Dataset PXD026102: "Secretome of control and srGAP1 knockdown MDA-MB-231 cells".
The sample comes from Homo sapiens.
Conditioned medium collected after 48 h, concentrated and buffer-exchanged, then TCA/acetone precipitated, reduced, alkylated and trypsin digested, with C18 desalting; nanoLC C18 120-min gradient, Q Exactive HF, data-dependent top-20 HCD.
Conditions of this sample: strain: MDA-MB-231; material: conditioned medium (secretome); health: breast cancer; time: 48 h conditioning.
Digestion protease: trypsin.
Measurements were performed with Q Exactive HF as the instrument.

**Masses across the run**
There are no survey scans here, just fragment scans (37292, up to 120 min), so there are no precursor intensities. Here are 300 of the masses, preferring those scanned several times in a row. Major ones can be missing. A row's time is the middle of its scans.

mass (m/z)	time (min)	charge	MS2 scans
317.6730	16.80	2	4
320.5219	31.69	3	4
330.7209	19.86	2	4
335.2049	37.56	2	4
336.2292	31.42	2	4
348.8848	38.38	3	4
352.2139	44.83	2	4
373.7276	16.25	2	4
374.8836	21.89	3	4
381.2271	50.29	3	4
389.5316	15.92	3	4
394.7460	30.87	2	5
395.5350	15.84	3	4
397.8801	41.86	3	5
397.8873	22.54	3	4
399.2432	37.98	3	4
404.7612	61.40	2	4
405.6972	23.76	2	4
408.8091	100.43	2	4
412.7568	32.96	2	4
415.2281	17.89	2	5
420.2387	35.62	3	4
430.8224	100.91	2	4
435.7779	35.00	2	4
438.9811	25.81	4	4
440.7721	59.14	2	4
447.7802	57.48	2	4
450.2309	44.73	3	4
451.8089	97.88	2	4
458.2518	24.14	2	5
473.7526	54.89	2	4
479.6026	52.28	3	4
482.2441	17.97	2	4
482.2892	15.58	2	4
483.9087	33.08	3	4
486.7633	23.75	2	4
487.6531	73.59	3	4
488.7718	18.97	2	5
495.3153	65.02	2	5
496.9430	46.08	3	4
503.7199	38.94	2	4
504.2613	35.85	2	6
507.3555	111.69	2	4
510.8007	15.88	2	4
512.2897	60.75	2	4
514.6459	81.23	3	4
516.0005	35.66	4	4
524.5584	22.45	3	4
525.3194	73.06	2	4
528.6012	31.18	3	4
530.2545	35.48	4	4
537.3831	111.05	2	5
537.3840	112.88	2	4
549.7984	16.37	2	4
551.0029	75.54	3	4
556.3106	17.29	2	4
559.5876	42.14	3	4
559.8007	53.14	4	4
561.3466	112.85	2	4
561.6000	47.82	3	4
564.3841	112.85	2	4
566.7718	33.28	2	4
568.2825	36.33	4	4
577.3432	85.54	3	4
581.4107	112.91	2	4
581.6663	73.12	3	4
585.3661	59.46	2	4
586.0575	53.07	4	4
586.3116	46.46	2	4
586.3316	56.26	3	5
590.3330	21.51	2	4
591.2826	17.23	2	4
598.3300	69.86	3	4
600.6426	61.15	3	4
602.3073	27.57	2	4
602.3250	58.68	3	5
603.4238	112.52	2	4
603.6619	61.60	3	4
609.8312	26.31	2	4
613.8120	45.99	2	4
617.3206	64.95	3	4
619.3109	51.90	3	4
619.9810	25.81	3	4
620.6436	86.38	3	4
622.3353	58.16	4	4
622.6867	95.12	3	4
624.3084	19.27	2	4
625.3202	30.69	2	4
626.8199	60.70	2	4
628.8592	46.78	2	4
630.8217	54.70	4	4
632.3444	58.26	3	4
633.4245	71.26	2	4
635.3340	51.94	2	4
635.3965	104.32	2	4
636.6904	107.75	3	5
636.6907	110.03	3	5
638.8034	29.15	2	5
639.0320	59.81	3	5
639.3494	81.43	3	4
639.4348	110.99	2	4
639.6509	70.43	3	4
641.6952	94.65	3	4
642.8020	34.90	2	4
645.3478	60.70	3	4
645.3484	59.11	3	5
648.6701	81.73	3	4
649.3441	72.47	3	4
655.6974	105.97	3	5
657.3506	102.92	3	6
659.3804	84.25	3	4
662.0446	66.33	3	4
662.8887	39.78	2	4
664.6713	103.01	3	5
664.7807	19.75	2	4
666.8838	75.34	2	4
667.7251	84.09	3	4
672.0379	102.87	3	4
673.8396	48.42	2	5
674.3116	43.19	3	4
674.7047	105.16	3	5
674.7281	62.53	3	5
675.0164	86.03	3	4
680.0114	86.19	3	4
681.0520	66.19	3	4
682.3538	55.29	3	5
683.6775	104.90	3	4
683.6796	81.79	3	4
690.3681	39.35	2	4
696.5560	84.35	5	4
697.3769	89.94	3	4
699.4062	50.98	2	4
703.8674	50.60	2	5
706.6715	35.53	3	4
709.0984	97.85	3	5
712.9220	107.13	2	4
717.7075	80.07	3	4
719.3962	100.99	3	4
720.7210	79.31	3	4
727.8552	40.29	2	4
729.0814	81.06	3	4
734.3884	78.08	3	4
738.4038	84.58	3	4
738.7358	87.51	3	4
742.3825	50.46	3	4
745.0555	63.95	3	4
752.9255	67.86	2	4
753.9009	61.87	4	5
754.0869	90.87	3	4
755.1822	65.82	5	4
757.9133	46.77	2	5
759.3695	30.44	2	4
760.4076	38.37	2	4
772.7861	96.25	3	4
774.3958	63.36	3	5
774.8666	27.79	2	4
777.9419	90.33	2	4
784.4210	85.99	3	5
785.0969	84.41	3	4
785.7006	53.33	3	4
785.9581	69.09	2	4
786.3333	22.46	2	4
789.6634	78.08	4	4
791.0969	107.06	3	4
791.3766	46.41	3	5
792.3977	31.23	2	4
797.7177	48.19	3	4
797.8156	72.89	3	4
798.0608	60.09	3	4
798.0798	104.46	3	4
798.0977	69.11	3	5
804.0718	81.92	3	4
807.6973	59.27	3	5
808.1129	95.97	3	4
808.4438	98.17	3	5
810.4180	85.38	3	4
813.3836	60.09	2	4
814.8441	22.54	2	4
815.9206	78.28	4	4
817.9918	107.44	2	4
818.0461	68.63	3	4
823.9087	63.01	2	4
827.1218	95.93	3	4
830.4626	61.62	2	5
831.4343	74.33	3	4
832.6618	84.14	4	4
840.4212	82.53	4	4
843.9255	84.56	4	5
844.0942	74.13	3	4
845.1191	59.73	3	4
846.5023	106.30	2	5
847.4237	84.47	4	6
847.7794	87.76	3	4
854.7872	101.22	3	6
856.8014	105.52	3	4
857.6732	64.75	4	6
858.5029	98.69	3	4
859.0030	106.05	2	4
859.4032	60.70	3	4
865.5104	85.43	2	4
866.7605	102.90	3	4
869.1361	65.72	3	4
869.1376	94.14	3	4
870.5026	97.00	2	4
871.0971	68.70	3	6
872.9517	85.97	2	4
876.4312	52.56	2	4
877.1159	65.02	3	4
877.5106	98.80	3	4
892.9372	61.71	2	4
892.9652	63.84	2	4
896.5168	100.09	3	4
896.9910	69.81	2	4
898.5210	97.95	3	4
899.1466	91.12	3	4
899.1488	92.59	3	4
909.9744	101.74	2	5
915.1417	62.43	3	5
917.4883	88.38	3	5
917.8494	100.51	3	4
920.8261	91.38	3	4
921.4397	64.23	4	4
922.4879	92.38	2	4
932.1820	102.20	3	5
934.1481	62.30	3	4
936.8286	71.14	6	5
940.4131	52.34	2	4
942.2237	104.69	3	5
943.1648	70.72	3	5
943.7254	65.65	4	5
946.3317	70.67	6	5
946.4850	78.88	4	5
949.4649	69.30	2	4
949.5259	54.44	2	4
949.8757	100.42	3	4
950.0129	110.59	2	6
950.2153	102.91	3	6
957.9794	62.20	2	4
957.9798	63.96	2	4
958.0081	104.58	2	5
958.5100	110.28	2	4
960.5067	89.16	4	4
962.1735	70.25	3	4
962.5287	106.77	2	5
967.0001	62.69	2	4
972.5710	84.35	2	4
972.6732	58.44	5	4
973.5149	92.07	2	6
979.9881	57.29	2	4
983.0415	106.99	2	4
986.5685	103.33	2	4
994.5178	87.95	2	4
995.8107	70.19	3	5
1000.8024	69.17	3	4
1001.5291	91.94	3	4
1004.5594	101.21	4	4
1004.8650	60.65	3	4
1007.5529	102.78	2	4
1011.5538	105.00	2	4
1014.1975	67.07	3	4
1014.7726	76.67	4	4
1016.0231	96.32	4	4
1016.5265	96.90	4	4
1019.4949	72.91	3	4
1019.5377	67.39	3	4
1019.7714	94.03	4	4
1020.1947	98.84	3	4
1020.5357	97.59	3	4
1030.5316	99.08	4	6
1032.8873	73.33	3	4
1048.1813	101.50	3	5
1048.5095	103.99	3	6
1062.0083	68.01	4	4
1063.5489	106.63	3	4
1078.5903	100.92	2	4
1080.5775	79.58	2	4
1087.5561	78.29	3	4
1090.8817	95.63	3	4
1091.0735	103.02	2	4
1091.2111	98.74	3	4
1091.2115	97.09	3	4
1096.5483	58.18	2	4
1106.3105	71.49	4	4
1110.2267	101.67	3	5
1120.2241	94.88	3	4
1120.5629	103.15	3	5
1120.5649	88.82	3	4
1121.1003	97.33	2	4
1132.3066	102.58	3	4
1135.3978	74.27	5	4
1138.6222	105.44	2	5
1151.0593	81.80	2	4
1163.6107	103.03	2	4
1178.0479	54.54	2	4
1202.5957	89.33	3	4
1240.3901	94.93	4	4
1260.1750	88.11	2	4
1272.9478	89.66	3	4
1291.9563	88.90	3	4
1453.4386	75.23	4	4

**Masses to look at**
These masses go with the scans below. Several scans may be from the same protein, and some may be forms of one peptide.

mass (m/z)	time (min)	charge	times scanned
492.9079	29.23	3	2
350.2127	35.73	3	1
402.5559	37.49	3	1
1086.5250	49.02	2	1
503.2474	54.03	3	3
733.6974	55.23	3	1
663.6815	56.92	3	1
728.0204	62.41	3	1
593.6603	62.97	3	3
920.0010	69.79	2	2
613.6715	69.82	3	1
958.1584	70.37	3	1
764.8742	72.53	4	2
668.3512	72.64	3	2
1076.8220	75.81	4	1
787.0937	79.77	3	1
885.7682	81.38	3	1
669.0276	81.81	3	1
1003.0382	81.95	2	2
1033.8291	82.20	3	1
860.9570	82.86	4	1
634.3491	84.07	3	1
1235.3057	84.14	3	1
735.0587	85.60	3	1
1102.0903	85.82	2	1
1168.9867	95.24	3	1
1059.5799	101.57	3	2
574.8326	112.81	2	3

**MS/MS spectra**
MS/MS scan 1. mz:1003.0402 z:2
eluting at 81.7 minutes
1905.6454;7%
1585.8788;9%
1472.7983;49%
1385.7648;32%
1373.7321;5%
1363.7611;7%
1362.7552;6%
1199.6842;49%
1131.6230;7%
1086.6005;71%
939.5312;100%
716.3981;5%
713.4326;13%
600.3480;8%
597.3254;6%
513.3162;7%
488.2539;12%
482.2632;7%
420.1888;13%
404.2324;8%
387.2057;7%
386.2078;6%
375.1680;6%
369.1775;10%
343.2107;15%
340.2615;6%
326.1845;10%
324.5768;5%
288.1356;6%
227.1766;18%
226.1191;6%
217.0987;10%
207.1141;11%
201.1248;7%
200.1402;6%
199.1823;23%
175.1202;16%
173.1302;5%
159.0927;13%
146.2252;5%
Peak assignments: 159.0927 is imm W; 173.1302 is int LS-CO; 175.1202 is y1; 201.1248 is int LS; 207.1141 is a2; 217.0987 is b2-H2O; 288.1356 is b3-H2O; 326.1845 is y3-NH3; 343.2107 is y3; 386.2078 is int SANL; 387.2057 is int LSW; 420.1888 is b4; 513.3162 is y5; 597.3254 is int PELSGL; 600.3480 is y6; 713.4326 is y7; 939.5312 is y9; 1086.6005 is y10; 1199.6842 is y11; 1385.7648 is y12; 1472.7983 is y13; 1585.8788 is y14
Candidates, best first:
1) FSANLSWLFPELSGLPAR: confident, 99%

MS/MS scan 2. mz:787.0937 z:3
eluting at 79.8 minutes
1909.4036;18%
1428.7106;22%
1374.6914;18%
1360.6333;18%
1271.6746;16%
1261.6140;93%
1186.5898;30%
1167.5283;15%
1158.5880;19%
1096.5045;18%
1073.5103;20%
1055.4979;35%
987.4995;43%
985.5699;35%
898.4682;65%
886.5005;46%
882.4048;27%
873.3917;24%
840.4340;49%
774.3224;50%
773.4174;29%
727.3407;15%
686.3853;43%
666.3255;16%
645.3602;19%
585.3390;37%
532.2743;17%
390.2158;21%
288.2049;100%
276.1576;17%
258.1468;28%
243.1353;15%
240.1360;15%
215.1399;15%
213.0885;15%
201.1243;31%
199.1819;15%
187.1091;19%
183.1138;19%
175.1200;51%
Peak assignments: 175.1200 is y1; 183.1138 is int IS-H2O; 201.1243 is int IS; 213.0885 is int PD; 215.1399 is int LE-CO; 243.1353 is int LE; 288.2049 is y2; 532.2743 is y4; 585.3390 is b5; 645.3602 is y5; 686.3853 is b6; 773.4174 is y6; 886.5005 is y7; 898.4682 is b8; 985.5699 is y8; 1261.6140 is b11; 1374.6914 is b12
Candidates, best first:
1) RISLDTPDFTDIVLQLEDIR: confident, 99%

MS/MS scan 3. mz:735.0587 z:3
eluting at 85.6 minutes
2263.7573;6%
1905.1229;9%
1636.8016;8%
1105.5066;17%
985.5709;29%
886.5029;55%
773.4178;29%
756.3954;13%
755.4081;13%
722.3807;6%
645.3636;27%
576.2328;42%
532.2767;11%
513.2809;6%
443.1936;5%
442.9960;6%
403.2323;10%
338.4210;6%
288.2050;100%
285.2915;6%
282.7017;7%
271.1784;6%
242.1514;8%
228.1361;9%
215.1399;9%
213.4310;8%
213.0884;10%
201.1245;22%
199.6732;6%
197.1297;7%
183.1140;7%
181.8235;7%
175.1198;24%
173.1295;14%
Compared with scan 2, the neutral mass is about 156.11 Da lighter. Shared peaks include scan 2's y1, y2, y4, y5, y6, y7 and y8. Shifted by that mass: that scan's b11 to 1105.5066 (b10 here).
Peak assignments: 173.1295 is a2; 175.1198 is y1; 183.1140 is b2-H2O; 201.1245 is b2; 213.0884 is int PD; 242.1514 is int LQ; 271.1784 is y2-NH3; 288.2050 is y2; 403.2323 is y3; 532.2767 is y4; 576.2328 is int PDFTD; 645.3636 is y5; 755.4081 is y6-H2O; 756.3954 is y6-NH3; 773.4178 is y6; 886.5029 is y7; 985.5709 is y8; 1105.5066 is b10
Candidates, best first:
1) ISLDTPDFTDIVLQLEDIR: confident, 99%

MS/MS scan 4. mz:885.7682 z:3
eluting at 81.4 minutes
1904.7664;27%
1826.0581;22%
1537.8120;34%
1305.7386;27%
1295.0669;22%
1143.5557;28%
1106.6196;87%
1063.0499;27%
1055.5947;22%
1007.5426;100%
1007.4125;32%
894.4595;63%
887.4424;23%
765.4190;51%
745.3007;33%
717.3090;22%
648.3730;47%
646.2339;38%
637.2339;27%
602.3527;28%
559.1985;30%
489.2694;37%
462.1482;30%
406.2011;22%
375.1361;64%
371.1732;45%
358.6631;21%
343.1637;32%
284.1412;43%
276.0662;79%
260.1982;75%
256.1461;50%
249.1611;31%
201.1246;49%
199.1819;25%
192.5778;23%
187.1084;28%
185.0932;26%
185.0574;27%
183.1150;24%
Peak assignments: 185.0932 is b2; 256.1461 is int PW-CO; 260.1982 is y2; 276.0662 is int C(cam)D; 284.1412 is int PW; 343.1637 is int LND; 371.1732 is b3; 375.1361 is int C(cam)DV; 406.2011 is int LEY; 462.1482 is int WC(cam)D; 489.2694 is y4; 559.1985 is int PWC(cam)D; 602.3527 is y5; 646.2339 is b5; 717.3090 is a6; 745.3007 is b6; 765.4190 is y6; 894.4595 is y7; 1007.4125 is b8; 1007.5426 is y8; 1063.0499 is y18++; 1106.6196 is y9; 1305.7386 is y11
Candidates, best first:
1) SPWC(cam)DVFDIDDAKVLEYLNDLK: confident, 99%

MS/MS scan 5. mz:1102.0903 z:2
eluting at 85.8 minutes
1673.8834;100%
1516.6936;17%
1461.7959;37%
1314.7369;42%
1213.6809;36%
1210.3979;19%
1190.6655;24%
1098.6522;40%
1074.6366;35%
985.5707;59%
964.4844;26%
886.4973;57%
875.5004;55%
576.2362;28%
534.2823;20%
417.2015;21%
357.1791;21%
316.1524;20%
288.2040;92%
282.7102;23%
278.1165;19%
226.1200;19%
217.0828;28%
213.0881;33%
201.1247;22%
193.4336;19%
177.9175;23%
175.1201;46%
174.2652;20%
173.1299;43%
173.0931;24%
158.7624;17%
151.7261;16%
Same neutral mass as scan 3, at another charge and at about the same time. The peaks in common include that scan's b2, y1, y2, y7 and y8.
Peak assignments: 173.1299 is a2; 175.1201 is y1; 201.1247 is b2; 213.0881 is int PD; 217.0828 is int DT; 288.2040 is y2; 316.1524 is int SLD; 417.2015 is int SLDT; 576.2362 is int PDFTD; 886.4973 is y7; 985.5707 is y8; 1098.6522 is y9; 1213.6809 is y10; 1314.7369 is y11; 1461.7959 is y12; 1673.8834 is y14
Candidates, best first:
1) ISLDTPDFTDIVLQLEDIR: confident, 99%

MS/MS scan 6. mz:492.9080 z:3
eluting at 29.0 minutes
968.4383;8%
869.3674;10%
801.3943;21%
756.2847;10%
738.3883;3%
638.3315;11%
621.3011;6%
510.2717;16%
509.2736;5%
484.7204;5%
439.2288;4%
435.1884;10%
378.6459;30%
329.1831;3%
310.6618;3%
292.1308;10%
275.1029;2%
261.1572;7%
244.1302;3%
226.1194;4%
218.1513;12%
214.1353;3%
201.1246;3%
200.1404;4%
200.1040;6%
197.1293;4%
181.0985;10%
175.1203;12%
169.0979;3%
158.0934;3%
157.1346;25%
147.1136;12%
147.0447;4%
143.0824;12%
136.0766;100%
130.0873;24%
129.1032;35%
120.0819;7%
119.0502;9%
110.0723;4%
Peak assignments: 110.0723 is imm H; 120.0819 is imm F; 129.1032 is y1-H2O; 130.0873 is y1-NH3; 147.1136 is y1; 244.1302 is y2-NH3; 261.1572 is y2; 484.7204 is b8++; 509.2736 is y4; 968.4383 is b8
Candidates, best first:
1) LHQEETETFTNK: fairly confident, 90%

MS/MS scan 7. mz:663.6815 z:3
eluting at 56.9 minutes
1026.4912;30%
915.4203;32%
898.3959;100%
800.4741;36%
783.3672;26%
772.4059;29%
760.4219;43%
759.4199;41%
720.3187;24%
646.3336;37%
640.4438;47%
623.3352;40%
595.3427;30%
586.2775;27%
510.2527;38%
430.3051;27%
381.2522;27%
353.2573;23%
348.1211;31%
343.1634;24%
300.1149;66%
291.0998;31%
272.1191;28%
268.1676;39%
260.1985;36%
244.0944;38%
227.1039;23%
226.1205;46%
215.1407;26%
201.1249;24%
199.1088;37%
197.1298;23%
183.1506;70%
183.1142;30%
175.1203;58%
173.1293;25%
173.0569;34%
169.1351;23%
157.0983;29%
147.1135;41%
Peak assignments: 147.1135 is y1; 260.1985 is y2; 268.1676 is int PLG; 272.1191 is a2; 300.1149 is b2; 381.2522 is int PLGL; 430.3051 is y4; 510.2527 is b4; 586.2775 is b9-H2O++; 595.3427 is a5; 623.3352 is b5; 640.4438 is y6; 783.3672 is b6; 800.4741 is y7; 898.3959 is b7; 1026.4912 is b8
Candidates, best first:
1) C(pyrocam)RPIIC(cam)DKYC(cam)PLGLLK: leaning, 75%

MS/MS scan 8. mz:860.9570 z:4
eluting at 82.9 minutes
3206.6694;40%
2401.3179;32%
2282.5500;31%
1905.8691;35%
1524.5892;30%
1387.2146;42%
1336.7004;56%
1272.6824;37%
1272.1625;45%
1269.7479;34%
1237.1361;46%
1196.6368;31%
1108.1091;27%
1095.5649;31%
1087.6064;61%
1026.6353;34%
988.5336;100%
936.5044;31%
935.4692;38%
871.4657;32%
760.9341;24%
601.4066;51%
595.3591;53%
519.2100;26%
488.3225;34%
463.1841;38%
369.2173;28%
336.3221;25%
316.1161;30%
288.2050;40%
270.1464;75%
Peak assignments: 270.1464 is b3; 288.2050 is y2; 369.2173 is b4; 488.3225 is y4; 601.4066 is y5; 988.5336 is y8; 1087.6064 is y9; 1272.1625 is y21++; 1336.7004 is y22++; 1387.2146 is y23++
Candidates, best first:
1) TPAVEGLTEAEEEELRAELTK(cam)VEEEIVTLR: doubtful, 5%
2) TPAVEGLTEAEEEELRAE(cam)LTKVEEEIVTLR: doubtful, 5%
3) TPAVEGLTEAE(cam)EEELRAELTKVEEEIVTLR: doubtful, 5%
4) TPAVEGLTEAEE(cam)EELRAELTKVEEEIVTLR: doubtful, 5%

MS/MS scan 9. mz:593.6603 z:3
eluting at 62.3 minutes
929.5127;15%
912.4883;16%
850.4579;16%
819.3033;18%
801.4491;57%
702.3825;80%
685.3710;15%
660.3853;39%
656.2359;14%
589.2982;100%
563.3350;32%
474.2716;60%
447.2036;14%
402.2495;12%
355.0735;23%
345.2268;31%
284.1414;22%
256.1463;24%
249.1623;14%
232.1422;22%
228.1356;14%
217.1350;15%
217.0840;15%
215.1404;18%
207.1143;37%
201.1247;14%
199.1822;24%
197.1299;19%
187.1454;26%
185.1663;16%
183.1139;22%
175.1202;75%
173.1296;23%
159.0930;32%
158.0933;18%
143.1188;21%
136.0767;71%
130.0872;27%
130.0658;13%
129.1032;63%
Peak assignments: 158.0933 is y1-NH3; 175.1202 is y1; 187.1454 is int TL-CO; 197.1299 is int TL-H2O; 215.1404 is int TL; 228.1356 is int QV; 232.1422 is y2; 345.2268 is y3; 474.2716 is y4; 589.2982 is y5; 685.3710 is b6-H2O; 702.3825 is y6; 801.4491 is y7; 850.4579 is b7; 912.4883 is y8-NH3; 929.5127 is y8
Candidates, best first:
1) KTLLC(cam)SFQVLDELGR: confident, 99%

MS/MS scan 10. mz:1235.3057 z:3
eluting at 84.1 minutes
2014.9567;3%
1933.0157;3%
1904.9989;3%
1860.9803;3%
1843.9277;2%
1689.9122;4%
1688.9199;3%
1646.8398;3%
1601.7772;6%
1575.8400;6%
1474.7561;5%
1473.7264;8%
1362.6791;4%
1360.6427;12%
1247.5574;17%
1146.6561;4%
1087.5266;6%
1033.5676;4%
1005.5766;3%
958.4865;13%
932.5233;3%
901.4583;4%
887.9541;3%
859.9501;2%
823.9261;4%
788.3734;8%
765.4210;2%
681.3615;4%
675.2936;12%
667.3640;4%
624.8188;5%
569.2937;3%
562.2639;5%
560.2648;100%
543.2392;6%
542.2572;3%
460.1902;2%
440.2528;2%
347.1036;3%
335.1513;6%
Peak assignments: 335.1513 is y2; 347.1036 is int C(cam)EG; 440.2528 is int PTLQ; 460.1902 is int LC(cam)EG; 542.2572 is y4-H2O; 543.2392 is y4-NH3; 560.2648 is y4; 569.2937 is int PTLQE; 675.2936 is y5; 765.4210 is b7-H2O; 788.3734 is y6; 901.4583 is y7; 958.4865 is y8; 1005.5766 is a9; 1033.5676 is b9; 1087.5266 is y9; 1146.6561 is b10; 1247.5574 is y10; 1360.6427 is y11; 1473.7264 is y12; 1575.8400 is b14; 1601.7772 is y13; 1688.9199 is b15; 1689.9122 is b15 13C; 1843.9277 is b17-NH3; 1860.9803 is b17; 2014.9567 is y18
Candidates, best first:
1) TLPTLQELHLSDNLLGDAGLQLLC(cam)EGLLDPQC(cam)R isolated at M+1: leaning, 70%

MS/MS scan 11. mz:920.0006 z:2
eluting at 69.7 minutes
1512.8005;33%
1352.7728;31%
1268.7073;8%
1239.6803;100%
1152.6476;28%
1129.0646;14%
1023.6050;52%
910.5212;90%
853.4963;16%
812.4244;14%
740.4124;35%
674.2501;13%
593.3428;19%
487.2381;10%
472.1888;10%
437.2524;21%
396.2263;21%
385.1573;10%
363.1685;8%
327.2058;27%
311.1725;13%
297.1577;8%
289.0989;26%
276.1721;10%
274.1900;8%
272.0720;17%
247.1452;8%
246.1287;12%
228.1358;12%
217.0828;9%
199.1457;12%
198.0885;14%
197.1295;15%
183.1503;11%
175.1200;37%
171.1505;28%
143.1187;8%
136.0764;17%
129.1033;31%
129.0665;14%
Peak assignments: 136.0764 is imm Y; 171.1505 is a2; 175.1200 is y1; 199.1457 is b2; 217.0828 is int SE; 228.1358 is int VQ; 274.1900 is y2; 289.0989 is int QC(cam); 327.2058 is b3; 437.2524 is y3; 487.2381 is b4; 593.3428 is y5; 740.4124 is y6; 812.4244 is y14-NH3++; 853.4963 is y7; 910.5212 is y8; 1023.6050 is y9; 1152.6476 is y10; 1239.6803 is y11; 1352.7728 is y12; 1512.8005 is y13
Candidates, best first:
1) VVQC(cam)ISELGIFGVYVR: confident, 99%

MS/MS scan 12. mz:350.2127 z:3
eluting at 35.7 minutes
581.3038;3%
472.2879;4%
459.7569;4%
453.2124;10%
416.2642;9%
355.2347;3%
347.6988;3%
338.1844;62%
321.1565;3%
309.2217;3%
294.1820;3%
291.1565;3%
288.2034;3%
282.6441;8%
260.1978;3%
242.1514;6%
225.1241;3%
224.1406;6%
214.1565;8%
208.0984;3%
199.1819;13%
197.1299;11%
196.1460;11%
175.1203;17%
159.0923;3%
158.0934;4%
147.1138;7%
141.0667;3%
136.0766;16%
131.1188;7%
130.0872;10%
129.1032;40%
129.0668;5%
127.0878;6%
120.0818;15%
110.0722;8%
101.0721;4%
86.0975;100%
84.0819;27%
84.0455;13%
Peak assignments: 84.0455 is imm Q-NH3; 84.0819 is imm K-NH3; 86.0975 is imm L/I; 101.0721 is imm Q; 136.0766 is imm Y; 158.0934 is y1-NH3; 175.1203 is y1; 214.1565 is a2; 224.1406 is b2-H2O; 225.1241 is b2-NH3; 242.1514 is b2; 282.6441 is y4-NH3++; 291.1565 is y4++; 321.1565 is y2-NH3; 338.1844 is y2; 347.6988 is y5++; 355.2347 is b3; 453.2124 is y3; 459.7569 is y7-NH3++; 581.3038 is y4
Candidates, best first:
1) LQLIKDYR: fairly confident, 95%

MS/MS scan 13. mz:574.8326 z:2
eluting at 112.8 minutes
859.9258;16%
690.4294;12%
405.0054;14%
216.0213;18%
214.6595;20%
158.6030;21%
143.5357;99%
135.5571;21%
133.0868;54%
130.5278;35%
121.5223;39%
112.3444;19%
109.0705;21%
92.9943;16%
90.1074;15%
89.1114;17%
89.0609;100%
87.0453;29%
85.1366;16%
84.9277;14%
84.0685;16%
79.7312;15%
Peak assignments: 690.4294 is y6
Candidates, best first:
1) C(cam)IGKFVLSPK: tentative, 60%

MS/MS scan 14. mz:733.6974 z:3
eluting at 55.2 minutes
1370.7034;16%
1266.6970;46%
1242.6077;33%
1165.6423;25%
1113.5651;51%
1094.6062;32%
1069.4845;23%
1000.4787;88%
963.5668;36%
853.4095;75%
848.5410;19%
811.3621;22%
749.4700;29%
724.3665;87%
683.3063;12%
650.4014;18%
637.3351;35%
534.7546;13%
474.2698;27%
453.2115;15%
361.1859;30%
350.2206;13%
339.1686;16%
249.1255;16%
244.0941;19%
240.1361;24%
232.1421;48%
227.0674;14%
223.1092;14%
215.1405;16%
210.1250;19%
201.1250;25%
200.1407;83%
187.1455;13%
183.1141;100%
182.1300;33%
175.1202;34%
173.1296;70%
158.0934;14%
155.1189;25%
Peak assignments: 158.0934 is y1-NH3; 175.1202 is y1; 200.1407 is a2; 210.1250 is b2-H2O; 232.1421 is y2; 244.0941 is int QD; 339.1686 is b3-NH3; 361.1859 is y3; 453.2115 is b4-H2O; 474.2698 is y4; 534.7546 is b9-H2O++; 637.3351 is y5; 683.3063 is b6-NH3; 724.3665 is y6; 811.3621 is b7-H2O; 853.4095 is y7; 1000.4787 is y8; 1069.4845 is b9-NH3; 1113.5651 is y9; 1242.6077 is y10; 1370.7034 is y11
Candidates, best first:
1) QVQDQTEKELFESYIEGR: confident, 99%
Probably mixed in: TVTAMDVVYALKR [z=2] - 201.1250 is b2; 650.4014 is y5; 749.4700 is y6; 848.5410 is y7; 963.5668 is y8; 1094.6062 is y9; 1165.6423 is y10; 1266.6970 is y11

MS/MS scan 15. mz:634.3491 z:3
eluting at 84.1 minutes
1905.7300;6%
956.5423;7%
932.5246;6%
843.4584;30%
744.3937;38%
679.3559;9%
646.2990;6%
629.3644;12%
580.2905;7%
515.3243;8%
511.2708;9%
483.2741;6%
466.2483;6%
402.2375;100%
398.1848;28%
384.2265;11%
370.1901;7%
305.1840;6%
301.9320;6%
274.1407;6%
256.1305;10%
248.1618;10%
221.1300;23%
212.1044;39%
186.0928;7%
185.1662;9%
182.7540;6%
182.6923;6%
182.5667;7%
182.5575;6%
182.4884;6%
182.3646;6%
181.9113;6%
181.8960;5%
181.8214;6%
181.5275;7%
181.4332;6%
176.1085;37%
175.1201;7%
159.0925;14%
Peak assignments: 159.0925 is imm W; 212.1044 is int PN; 221.1300 is a2; 248.1618 is y2; 256.1305 is int PGT; 305.1840 is y3; 384.2265 is y4-H2O; 398.1848 is int PNW; 402.2375 is y4; 511.2708 is int PNWL; 515.3243 is y5; 629.3644 is y6; 646.2990 is b5; 744.3937 is y7; 843.4584 is y8; 956.5423 is y9
Candidates, best first:
1) FTPNWLSVLVDNLPGTK: confident, 99%

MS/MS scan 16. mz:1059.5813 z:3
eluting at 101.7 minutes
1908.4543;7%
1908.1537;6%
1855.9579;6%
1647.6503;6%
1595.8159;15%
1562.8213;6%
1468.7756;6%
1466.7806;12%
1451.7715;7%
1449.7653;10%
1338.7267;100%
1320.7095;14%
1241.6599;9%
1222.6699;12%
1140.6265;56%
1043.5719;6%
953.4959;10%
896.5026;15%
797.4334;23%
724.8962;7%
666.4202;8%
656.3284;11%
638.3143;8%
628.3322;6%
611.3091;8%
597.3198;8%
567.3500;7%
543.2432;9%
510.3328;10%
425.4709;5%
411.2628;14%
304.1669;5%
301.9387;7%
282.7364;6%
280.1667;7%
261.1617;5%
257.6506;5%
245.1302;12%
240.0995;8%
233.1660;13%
Peak assignments: 233.1660 is int FI-CO; 245.1302 is int PF; 261.1617 is int FI; 304.1669 is int GVF; 411.2628 is int LPTV; 510.3328 is int PTVLV; 543.2432 is b6; 567.3500 is int PTVLVG; 597.3198 is y4; 628.3322 is a7; 638.3143 is b7-H2O; 656.3284 is b7; 724.8962 is y12-H2O++; 797.4334 is y6; 896.5026 is y7; 953.4959 is b10; 1043.5719 is y8; 1140.6265 is y9; 1222.6699 is b13; 1241.6599 is y10; 1320.7095 is y11-H2O; 1338.7267 is y11; 1449.7653 is y12-NH3; 1466.7806 is y12; 1595.8159 is y13
Candidates, best first:
1) GIGDEALPTVLVGVFIEQPTPFVSLFFQR: confident, 99%

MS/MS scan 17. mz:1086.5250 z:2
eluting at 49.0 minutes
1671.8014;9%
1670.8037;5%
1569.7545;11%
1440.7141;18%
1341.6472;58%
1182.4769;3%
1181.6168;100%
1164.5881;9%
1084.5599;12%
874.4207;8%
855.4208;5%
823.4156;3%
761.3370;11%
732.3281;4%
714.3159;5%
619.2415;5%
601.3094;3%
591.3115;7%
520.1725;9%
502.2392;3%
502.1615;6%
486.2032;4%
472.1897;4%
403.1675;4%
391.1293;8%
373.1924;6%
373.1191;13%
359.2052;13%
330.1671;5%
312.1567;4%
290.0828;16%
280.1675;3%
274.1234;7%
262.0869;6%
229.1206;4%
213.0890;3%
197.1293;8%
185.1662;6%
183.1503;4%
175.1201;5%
Peak assignments: 175.1201 is y1; 185.1662 is a2; 229.1206 is int EV; 262.0869 is int C(cam)E-CO; 274.1234 is int LC(cam); 290.0828 is int C(cam)E; 312.1567 is int TEV-H2O; 330.1671 is int TEV; 359.2052 is y3; 373.1191 is int C(cam)ET-H2O; 373.1924 is b3; 391.1293 is int C(cam)ET; 403.1675 is int LC(cam)E; 486.2032 is int EVC(cam)P; 502.2392 is b4; 520.1725 is int C(cam)ETE; 591.3115 is y10++; 601.3094 is y5; 714.3159 is b6-H2O; 732.3281 is b6; 761.3370 is y6; 874.4207 is y7; 1084.5599 is y9; 1164.5881 is y10-NH3; 1181.6168 is y10; 1341.6472 is y11; 1440.7141 is y12; 1569.7545 is y13; 1670.8037 is y14; 1671.8014 is y14 13C
Candidates, best first:
1) VLC(cam)ETEVC(cam)PPLLC(cam)QNPSR: confident, 99%

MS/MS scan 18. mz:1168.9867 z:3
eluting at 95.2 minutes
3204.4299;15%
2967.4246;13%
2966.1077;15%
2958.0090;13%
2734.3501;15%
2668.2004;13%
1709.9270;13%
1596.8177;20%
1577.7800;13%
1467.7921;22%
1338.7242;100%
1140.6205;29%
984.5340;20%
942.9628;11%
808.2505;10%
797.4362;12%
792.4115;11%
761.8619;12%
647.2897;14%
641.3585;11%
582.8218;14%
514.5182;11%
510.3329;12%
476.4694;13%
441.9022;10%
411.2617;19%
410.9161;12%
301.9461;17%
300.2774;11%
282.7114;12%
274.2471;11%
Relative to scan 16, this peptide measures about 328.22 Da heavier. Recurring here: scan 16's y6, y9 and y11. Shifted by that mass: scan 16's b7 to 984.5340 (b10 here).
Peak assignments: 411.2617 is int LPTV; 510.3329 is int PTVLV; 582.8218 is b12-H2O++; 641.3585 is b13++; 797.4362 is y6; 984.5340 is b10; 1140.6205 is y9; 1338.7242 is y11
Candidates, best first:
1) SLKGIGDEALPTVLVGVFIEQPTPFVSLFFQR: tentative, 60%

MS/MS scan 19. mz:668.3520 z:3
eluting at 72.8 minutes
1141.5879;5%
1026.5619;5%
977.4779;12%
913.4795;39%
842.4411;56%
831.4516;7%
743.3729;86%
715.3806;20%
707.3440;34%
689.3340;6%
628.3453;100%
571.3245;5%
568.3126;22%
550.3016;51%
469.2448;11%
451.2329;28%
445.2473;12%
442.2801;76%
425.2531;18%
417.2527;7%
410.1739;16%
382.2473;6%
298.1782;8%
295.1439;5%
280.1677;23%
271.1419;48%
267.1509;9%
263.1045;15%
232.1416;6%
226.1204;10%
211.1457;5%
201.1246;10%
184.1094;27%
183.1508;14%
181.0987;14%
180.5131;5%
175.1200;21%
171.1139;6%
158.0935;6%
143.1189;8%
Peak assignments: 158.0935 is y1-NH3; 175.1200 is y1; 201.1246 is b2; 232.1416 is y2; 280.1677 is b3-H2O; 298.1782 is b3; 425.2531 is y4-NH3; 442.2801 is y4; 628.3453 is y6
Candidates, best first:
1) SLPVFSIQDSPFGDAPLGR: fairly confident, 90%

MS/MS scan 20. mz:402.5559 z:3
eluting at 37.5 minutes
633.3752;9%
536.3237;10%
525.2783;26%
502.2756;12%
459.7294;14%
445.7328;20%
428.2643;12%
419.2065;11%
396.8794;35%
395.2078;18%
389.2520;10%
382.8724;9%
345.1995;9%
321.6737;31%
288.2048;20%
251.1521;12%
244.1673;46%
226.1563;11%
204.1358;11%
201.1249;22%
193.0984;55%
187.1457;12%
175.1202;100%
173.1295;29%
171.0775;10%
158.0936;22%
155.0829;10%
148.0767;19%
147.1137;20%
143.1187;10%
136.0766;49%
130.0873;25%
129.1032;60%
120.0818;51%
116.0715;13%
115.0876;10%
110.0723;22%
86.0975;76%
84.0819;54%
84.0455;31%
Peak assignments: none
Candidates, best first: unassigned

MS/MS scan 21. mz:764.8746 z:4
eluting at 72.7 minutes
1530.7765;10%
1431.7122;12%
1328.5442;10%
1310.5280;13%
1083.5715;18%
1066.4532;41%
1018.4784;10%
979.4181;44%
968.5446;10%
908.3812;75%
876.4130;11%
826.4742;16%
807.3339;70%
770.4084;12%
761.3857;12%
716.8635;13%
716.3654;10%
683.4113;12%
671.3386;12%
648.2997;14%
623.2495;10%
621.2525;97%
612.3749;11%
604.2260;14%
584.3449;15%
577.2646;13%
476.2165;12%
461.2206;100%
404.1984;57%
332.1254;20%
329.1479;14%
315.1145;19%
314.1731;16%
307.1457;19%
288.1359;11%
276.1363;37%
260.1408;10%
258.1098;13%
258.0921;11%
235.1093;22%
Peak assignments: 235.1093 is int FS; 258.0921 is int PC(cam); 258.1098 is int QE; 260.1408 is int TW-CO; 276.1363 is int FQ; 288.1359 is int TW; 307.1457 is y2; 314.1731 is int EAL; 315.1145 is int C(cam)GP; 329.1479 is int QEA; 404.1984 is y3; 461.2206 is y4; 476.2165 is int AFQE; 577.2646 is b5; 604.2260 is y5-NH3; 621.2525 is y5; 648.2997 is b6; 716.3654 is b14++; 716.8635 is b14++ 13C; 761.3857 is b7; 807.3339 is y6; 876.4130 is b8; 908.3812 is y7; 979.4181 is y8; 1018.4784 is b10; 1066.4532 is y9; 1310.5280 is y11-H2O; 1328.5442 is y11; 1431.7122 is b14; 1530.7765 is b15
Candidates, best first:
1) TAFQEALDAAGDKLVVVDFSATWC(cam)GPC(cam)K: confident, 99%

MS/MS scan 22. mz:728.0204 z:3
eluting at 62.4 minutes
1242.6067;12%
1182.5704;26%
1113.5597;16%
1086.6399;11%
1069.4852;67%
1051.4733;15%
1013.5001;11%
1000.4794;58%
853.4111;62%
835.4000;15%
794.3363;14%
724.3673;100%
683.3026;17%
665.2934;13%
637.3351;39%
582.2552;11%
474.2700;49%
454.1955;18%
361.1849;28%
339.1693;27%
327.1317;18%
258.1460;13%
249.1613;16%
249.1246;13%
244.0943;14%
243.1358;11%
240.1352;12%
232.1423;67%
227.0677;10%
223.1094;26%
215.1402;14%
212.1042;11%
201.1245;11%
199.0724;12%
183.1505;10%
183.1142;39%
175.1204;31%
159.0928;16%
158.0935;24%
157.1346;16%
Relative to scan 14, the neutral mass is about 17.03 Da lighter. Shared peaks include scan 14's y3, y4, y5, y6, y7, y8, y9 and y10.
Peak assignments: 158.0935 is y1-NH3; 175.1204 is y1; 183.1142 is a2; 215.1402 is int EL-CO; 232.1423 is y2; 240.1352 is int EK-H2O; 243.1358 is int EL; 244.0943 is int QD; 258.1460 is int EK; 339.1693 is b3; 361.1849 is y3; 454.1955 is b4; 474.2700 is y4; 582.2552 is b5; 637.3351 is y5; 665.2934 is b6-H2O; 683.3026 is b6; 724.3673 is y6; 794.3363 is b7-H2O; 835.4000 is y7-H2O; 853.4111 is y7; 1000.4794 is y8; 1051.4733 is b9-H2O; 1069.4852 is b9; 1113.5597 is y9; 1182.5704 is b10; 1242.6067 is y10
Candidates, best first:
1) (pyro)-QVQDQTEKELFESYIEGR: confident, 99%

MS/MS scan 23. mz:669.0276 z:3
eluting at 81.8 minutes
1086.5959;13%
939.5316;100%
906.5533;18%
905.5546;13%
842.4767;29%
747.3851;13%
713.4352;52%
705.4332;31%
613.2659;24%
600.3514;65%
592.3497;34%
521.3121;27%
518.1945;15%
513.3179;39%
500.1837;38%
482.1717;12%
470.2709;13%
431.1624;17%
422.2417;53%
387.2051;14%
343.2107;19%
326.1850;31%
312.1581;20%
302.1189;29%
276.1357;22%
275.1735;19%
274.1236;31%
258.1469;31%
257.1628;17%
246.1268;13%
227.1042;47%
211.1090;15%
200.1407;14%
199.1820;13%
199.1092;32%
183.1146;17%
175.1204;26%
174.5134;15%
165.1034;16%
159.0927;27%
The same neutral mass as scan 1, in a different charge state and at about the same time. The peaks in common include scan 1's y1, y3, y5, y6, y7, y9 and y10.
Peak assignments: 159.0927 is imm W; 175.1204 is y1; 257.1628 is y5++; 258.1469 is int LSG; 326.1850 is y3-NH3; 343.2107 is y3; 387.2051 is int LSW; 470.2709 is y9++; 513.3179 is y5; 600.3514 is y6; 713.4352 is y7; 842.4767 is y8; 939.5316 is y9; 1086.5959 is y10
Candidates, best first:
1) FSANLSWLFPELSGLPAR: fairly confident, 90%

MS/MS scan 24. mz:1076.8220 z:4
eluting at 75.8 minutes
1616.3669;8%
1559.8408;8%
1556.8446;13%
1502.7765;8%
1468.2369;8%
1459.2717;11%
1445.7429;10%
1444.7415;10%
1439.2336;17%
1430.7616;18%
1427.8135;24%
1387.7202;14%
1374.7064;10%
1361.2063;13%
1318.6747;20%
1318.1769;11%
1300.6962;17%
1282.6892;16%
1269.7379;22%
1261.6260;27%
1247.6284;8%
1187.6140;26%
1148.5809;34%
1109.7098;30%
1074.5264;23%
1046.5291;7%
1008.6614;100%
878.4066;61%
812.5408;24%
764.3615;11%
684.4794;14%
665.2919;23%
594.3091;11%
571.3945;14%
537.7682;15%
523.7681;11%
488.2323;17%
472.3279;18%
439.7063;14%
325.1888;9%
Peak assignments: 325.1888 is int PVQ; 439.7063 is b7++; 472.3279 is y4; 488.2323 is b8++; 537.7682 is b9++; 571.3945 is y5; 594.3091 is b10++; 665.2919 is b5; 684.4794 is y6; 764.3615 is b6; 812.5408 is y7; 878.4066 is b7; 1008.6614 is y9; 1046.5291 is a9; 1074.5264 is b9; 1109.7098 is y10; 1148.5809 is b20++; 1187.6140 is b10; 1261.6260 is b22++; 1269.7379 is y11; 1282.6892 is b11-H2O; 1300.6962 is b11; 1318.1769 is b23++; 1318.6747 is b23++ 13C; 1374.7064 is b24++; 1387.7202 is b12; 1427.8135 is y13; 1430.7616 is y25++; 1439.2336 is b25++; 1444.7415 is b13; 1445.7429 is b13 13C; 1459.2717 is y26++; 1502.7765 is y27++; 1556.8446 is y14
Candidates, best first:
1) TRYEDVNPVLLSGPEAPWRDPELLEGTC(cam)TPVQLVALIR: confident, 99%

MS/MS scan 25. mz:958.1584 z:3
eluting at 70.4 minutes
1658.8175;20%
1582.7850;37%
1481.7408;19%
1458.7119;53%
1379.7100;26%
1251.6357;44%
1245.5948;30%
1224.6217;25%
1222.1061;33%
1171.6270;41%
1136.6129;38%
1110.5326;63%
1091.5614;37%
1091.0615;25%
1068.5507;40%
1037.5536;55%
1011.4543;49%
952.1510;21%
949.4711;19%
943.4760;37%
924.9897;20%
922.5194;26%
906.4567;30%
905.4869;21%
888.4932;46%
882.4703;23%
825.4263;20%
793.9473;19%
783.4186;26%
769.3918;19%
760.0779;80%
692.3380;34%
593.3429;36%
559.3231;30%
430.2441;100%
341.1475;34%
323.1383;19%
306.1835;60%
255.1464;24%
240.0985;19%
Peak assignments: 255.1464 is y2-NH3; 430.2441 is y4; 692.3380 is y6; 825.4263 is b15++; 952.1510 is precursor-H2O+++; 1011.4543 is y9; 1091.0615 is b20++; 1091.5614 is b20++ 13C; 1110.5326 is y10; 1222.1061 is b22++
Candidates, best first:
1) YTQSN(deam)GRRPFGISALIVGFDFDGTPR: tentative, 40%

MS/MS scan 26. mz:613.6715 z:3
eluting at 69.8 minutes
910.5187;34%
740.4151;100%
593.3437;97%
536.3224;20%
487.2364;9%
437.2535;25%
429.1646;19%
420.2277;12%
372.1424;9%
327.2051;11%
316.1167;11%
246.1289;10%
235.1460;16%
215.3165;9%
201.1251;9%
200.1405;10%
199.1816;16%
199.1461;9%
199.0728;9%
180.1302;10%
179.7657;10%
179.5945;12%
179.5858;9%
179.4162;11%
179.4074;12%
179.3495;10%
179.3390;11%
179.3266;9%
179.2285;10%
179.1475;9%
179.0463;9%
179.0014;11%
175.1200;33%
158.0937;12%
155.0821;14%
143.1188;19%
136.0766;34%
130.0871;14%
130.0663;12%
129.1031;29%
Same neutral mass as scan 11, in a different charge state and at about the same time. The peaks in common include that scan's b2, b3, b4, y1, y3, y5, y6 and y8.
Peak assignments: 136.0766 is imm Y; 158.0937 is y1-NH3; 175.1200 is y1; 199.1461 is b2; 201.1251 is int IS; 327.2051 is b3; 420.2277 is y3-NH3; 437.2535 is y3; 487.2364 is b4; 536.3224 is y4; 593.3437 is y5; 740.4151 is y6; 910.5187 is y8
Candidates, best first:
1) VVQC(cam)ISELGIFGVYVR: confident, 99%

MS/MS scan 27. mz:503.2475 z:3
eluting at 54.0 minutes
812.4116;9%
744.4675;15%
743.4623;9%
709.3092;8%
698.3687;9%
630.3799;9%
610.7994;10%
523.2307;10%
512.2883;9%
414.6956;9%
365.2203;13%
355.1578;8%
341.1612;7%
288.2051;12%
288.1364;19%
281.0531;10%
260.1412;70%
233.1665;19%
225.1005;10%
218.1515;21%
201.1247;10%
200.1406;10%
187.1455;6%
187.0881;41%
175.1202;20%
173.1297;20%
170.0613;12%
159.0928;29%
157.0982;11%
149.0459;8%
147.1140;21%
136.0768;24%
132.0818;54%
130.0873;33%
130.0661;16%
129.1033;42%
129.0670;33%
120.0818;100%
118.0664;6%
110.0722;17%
Peak assignments: 110.0722 is imm H; 120.0818 is imm F; 129.1033 is y1-H2O; 130.0873 is y1-NH3; 147.1140 is y1; 159.0928 is imm W; 200.1406 is y2-H2O; 201.1247 is y2-NH3; 218.1515 is y2; 225.1005 is int SH; 260.1412 is a2; 288.1364 is b2; 365.2203 is y3; 512.2883 is y4; 523.2307 is int PSSHN; 610.7994 is y10++; 698.3687 is y5; 709.3092 is int PSSHNW; 812.4116 is y6
Candidates, best first:
1) TWPSSHNWFFAK: confident, 99%

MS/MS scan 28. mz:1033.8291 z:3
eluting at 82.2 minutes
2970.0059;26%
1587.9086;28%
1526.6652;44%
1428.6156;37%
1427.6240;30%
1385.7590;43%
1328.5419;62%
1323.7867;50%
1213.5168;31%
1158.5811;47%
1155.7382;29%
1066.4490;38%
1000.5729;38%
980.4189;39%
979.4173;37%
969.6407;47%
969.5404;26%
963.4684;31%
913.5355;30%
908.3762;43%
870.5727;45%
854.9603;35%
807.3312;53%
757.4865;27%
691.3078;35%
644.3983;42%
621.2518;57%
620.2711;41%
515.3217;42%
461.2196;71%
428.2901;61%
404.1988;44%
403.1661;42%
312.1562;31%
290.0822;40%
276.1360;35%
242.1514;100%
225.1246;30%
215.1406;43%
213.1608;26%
Peak assignments: 404.1988 is y3; 461.2196 is y4; 620.2711 is b5; 621.2518 is y5; 691.3078 is b6; 807.3312 is y6; 908.3762 is y7; 979.4173 is y8; 980.4189 is y8 13C; 1066.4490 is y9; 1213.5168 is y10; 1328.5419 is y11; 1427.6240 is y12; 1428.6156 is y12 13C
Candidates, best first:
1) (carb)-TAFQEALDAAGDKLVVVDFSATWC(cam)GPC(cam)K: doubtful, 35%

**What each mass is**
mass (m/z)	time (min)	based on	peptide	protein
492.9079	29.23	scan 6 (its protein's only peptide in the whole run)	LHQEETETFTNK	MTCL1 (rests on one peptide)
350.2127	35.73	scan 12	LQLIKDYR	YWHAQ
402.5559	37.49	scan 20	unknown	-
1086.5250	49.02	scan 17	VLC(cam)ETEVC(cam)PPLLC(cam)QNPSR	CRIM1
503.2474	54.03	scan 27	TWPSSHNWFFAK	CREG1
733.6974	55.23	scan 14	QVQDQTEKELFESYIEGR	F2 of Bos taurus, a contaminant
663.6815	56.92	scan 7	C(pyrocam)RPIIC(cam)DKYC(cam)PLGLLK (uncertain)	CRIM1, if the peptide is right
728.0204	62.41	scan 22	(pyro)-QVQDQTEKELFESYIEGR	F2 of Bos taurus, a contaminant
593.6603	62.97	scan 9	KTLLC(cam)SFQVLDELGR	CTSF
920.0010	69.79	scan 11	VVQC(cam)ISELGIFGVYVR	GSS
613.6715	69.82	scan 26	VVQC(cam)ISELGIFGVYVR	GSS
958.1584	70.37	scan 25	YTQSN(deam)GRRPFGISALIVGFDFDGTPR (only a guess)	PSMA7, if the peptide is right
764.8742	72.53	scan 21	TAFQEALDAAGDKLVVVDFSATWC(cam)GPC(cam)K	TXN
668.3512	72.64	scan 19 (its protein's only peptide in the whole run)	SLPVFSIQDSPFGDAPLGR	PROSER3 (rests on one peptide)
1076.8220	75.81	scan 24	TRYEDVNPVLLSGPEAPWRDPELLEGTC(cam)TPVQLVALIR	MINPP1
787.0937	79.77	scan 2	RISLDTPDFTDIVLQLEDIR	LRP6
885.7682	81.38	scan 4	SPWC(cam)DVFDIDDAKVLEYLNDLK	MINPP1
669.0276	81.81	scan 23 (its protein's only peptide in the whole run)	FSANLSWLFPELSGLPAR	HYI (rests on one peptide)
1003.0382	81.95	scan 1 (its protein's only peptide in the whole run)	FSANLSWLFPELSGLPAR	HYI (rests on one peptide)
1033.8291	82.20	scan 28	(carb)-TAFQEALDAAGDKLVVVDFSATWC(cam)GPC(cam)K (only a guess)	TXN, if the peptide is right
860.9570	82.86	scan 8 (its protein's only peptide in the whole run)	TPAVEGLTEAEEEELRAELTK(cam)VEEEIVTLR (only a guess)	TPD52L2, if the peptide is right (rests on one peptide)
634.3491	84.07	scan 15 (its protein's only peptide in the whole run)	FTPNWLSVLVDNLPGTK	TNFRSF11B (rests on one peptide)
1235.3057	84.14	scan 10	TLPTLQELHLSDNLLGDAGLQLLC(cam)EGLLDPQC(cam)R isolated at M+1 (uncertain)	RNH1, if the peptide is right
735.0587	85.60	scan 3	ISLDTPDFTDIVLQLEDIR	LRP6
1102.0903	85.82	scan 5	ISLDTPDFTDIVLQLEDIR	LRP6
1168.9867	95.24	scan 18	SLKGIGDEALPTVLVGVFIEQPTPFVSLFFQR (uncertain)	PLOD1, if the peptide is right
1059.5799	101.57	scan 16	GIGDEALPTVLVGVFIEQPTPFVSLFFQR	PLOD1
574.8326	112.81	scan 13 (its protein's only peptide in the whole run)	C(cam)IGKFVLSPK (uncertain)	AP4E1, if the peptide is right (rests on one peptide)

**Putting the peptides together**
- Scans 2, 3 and 5: 2 peptides of Low-density lipoprotein receptor-related protein 6 (LRP6, O75581). These scans cover residues 341-360 of its 1613 residues.
- Scans 4 and 24: 2 peptides of Multiple inositol polyphosphate phosphatase 1 (MINPP1, Q9UNW1). These scans cover residues 51-88 and 299-320 of its 487 residues.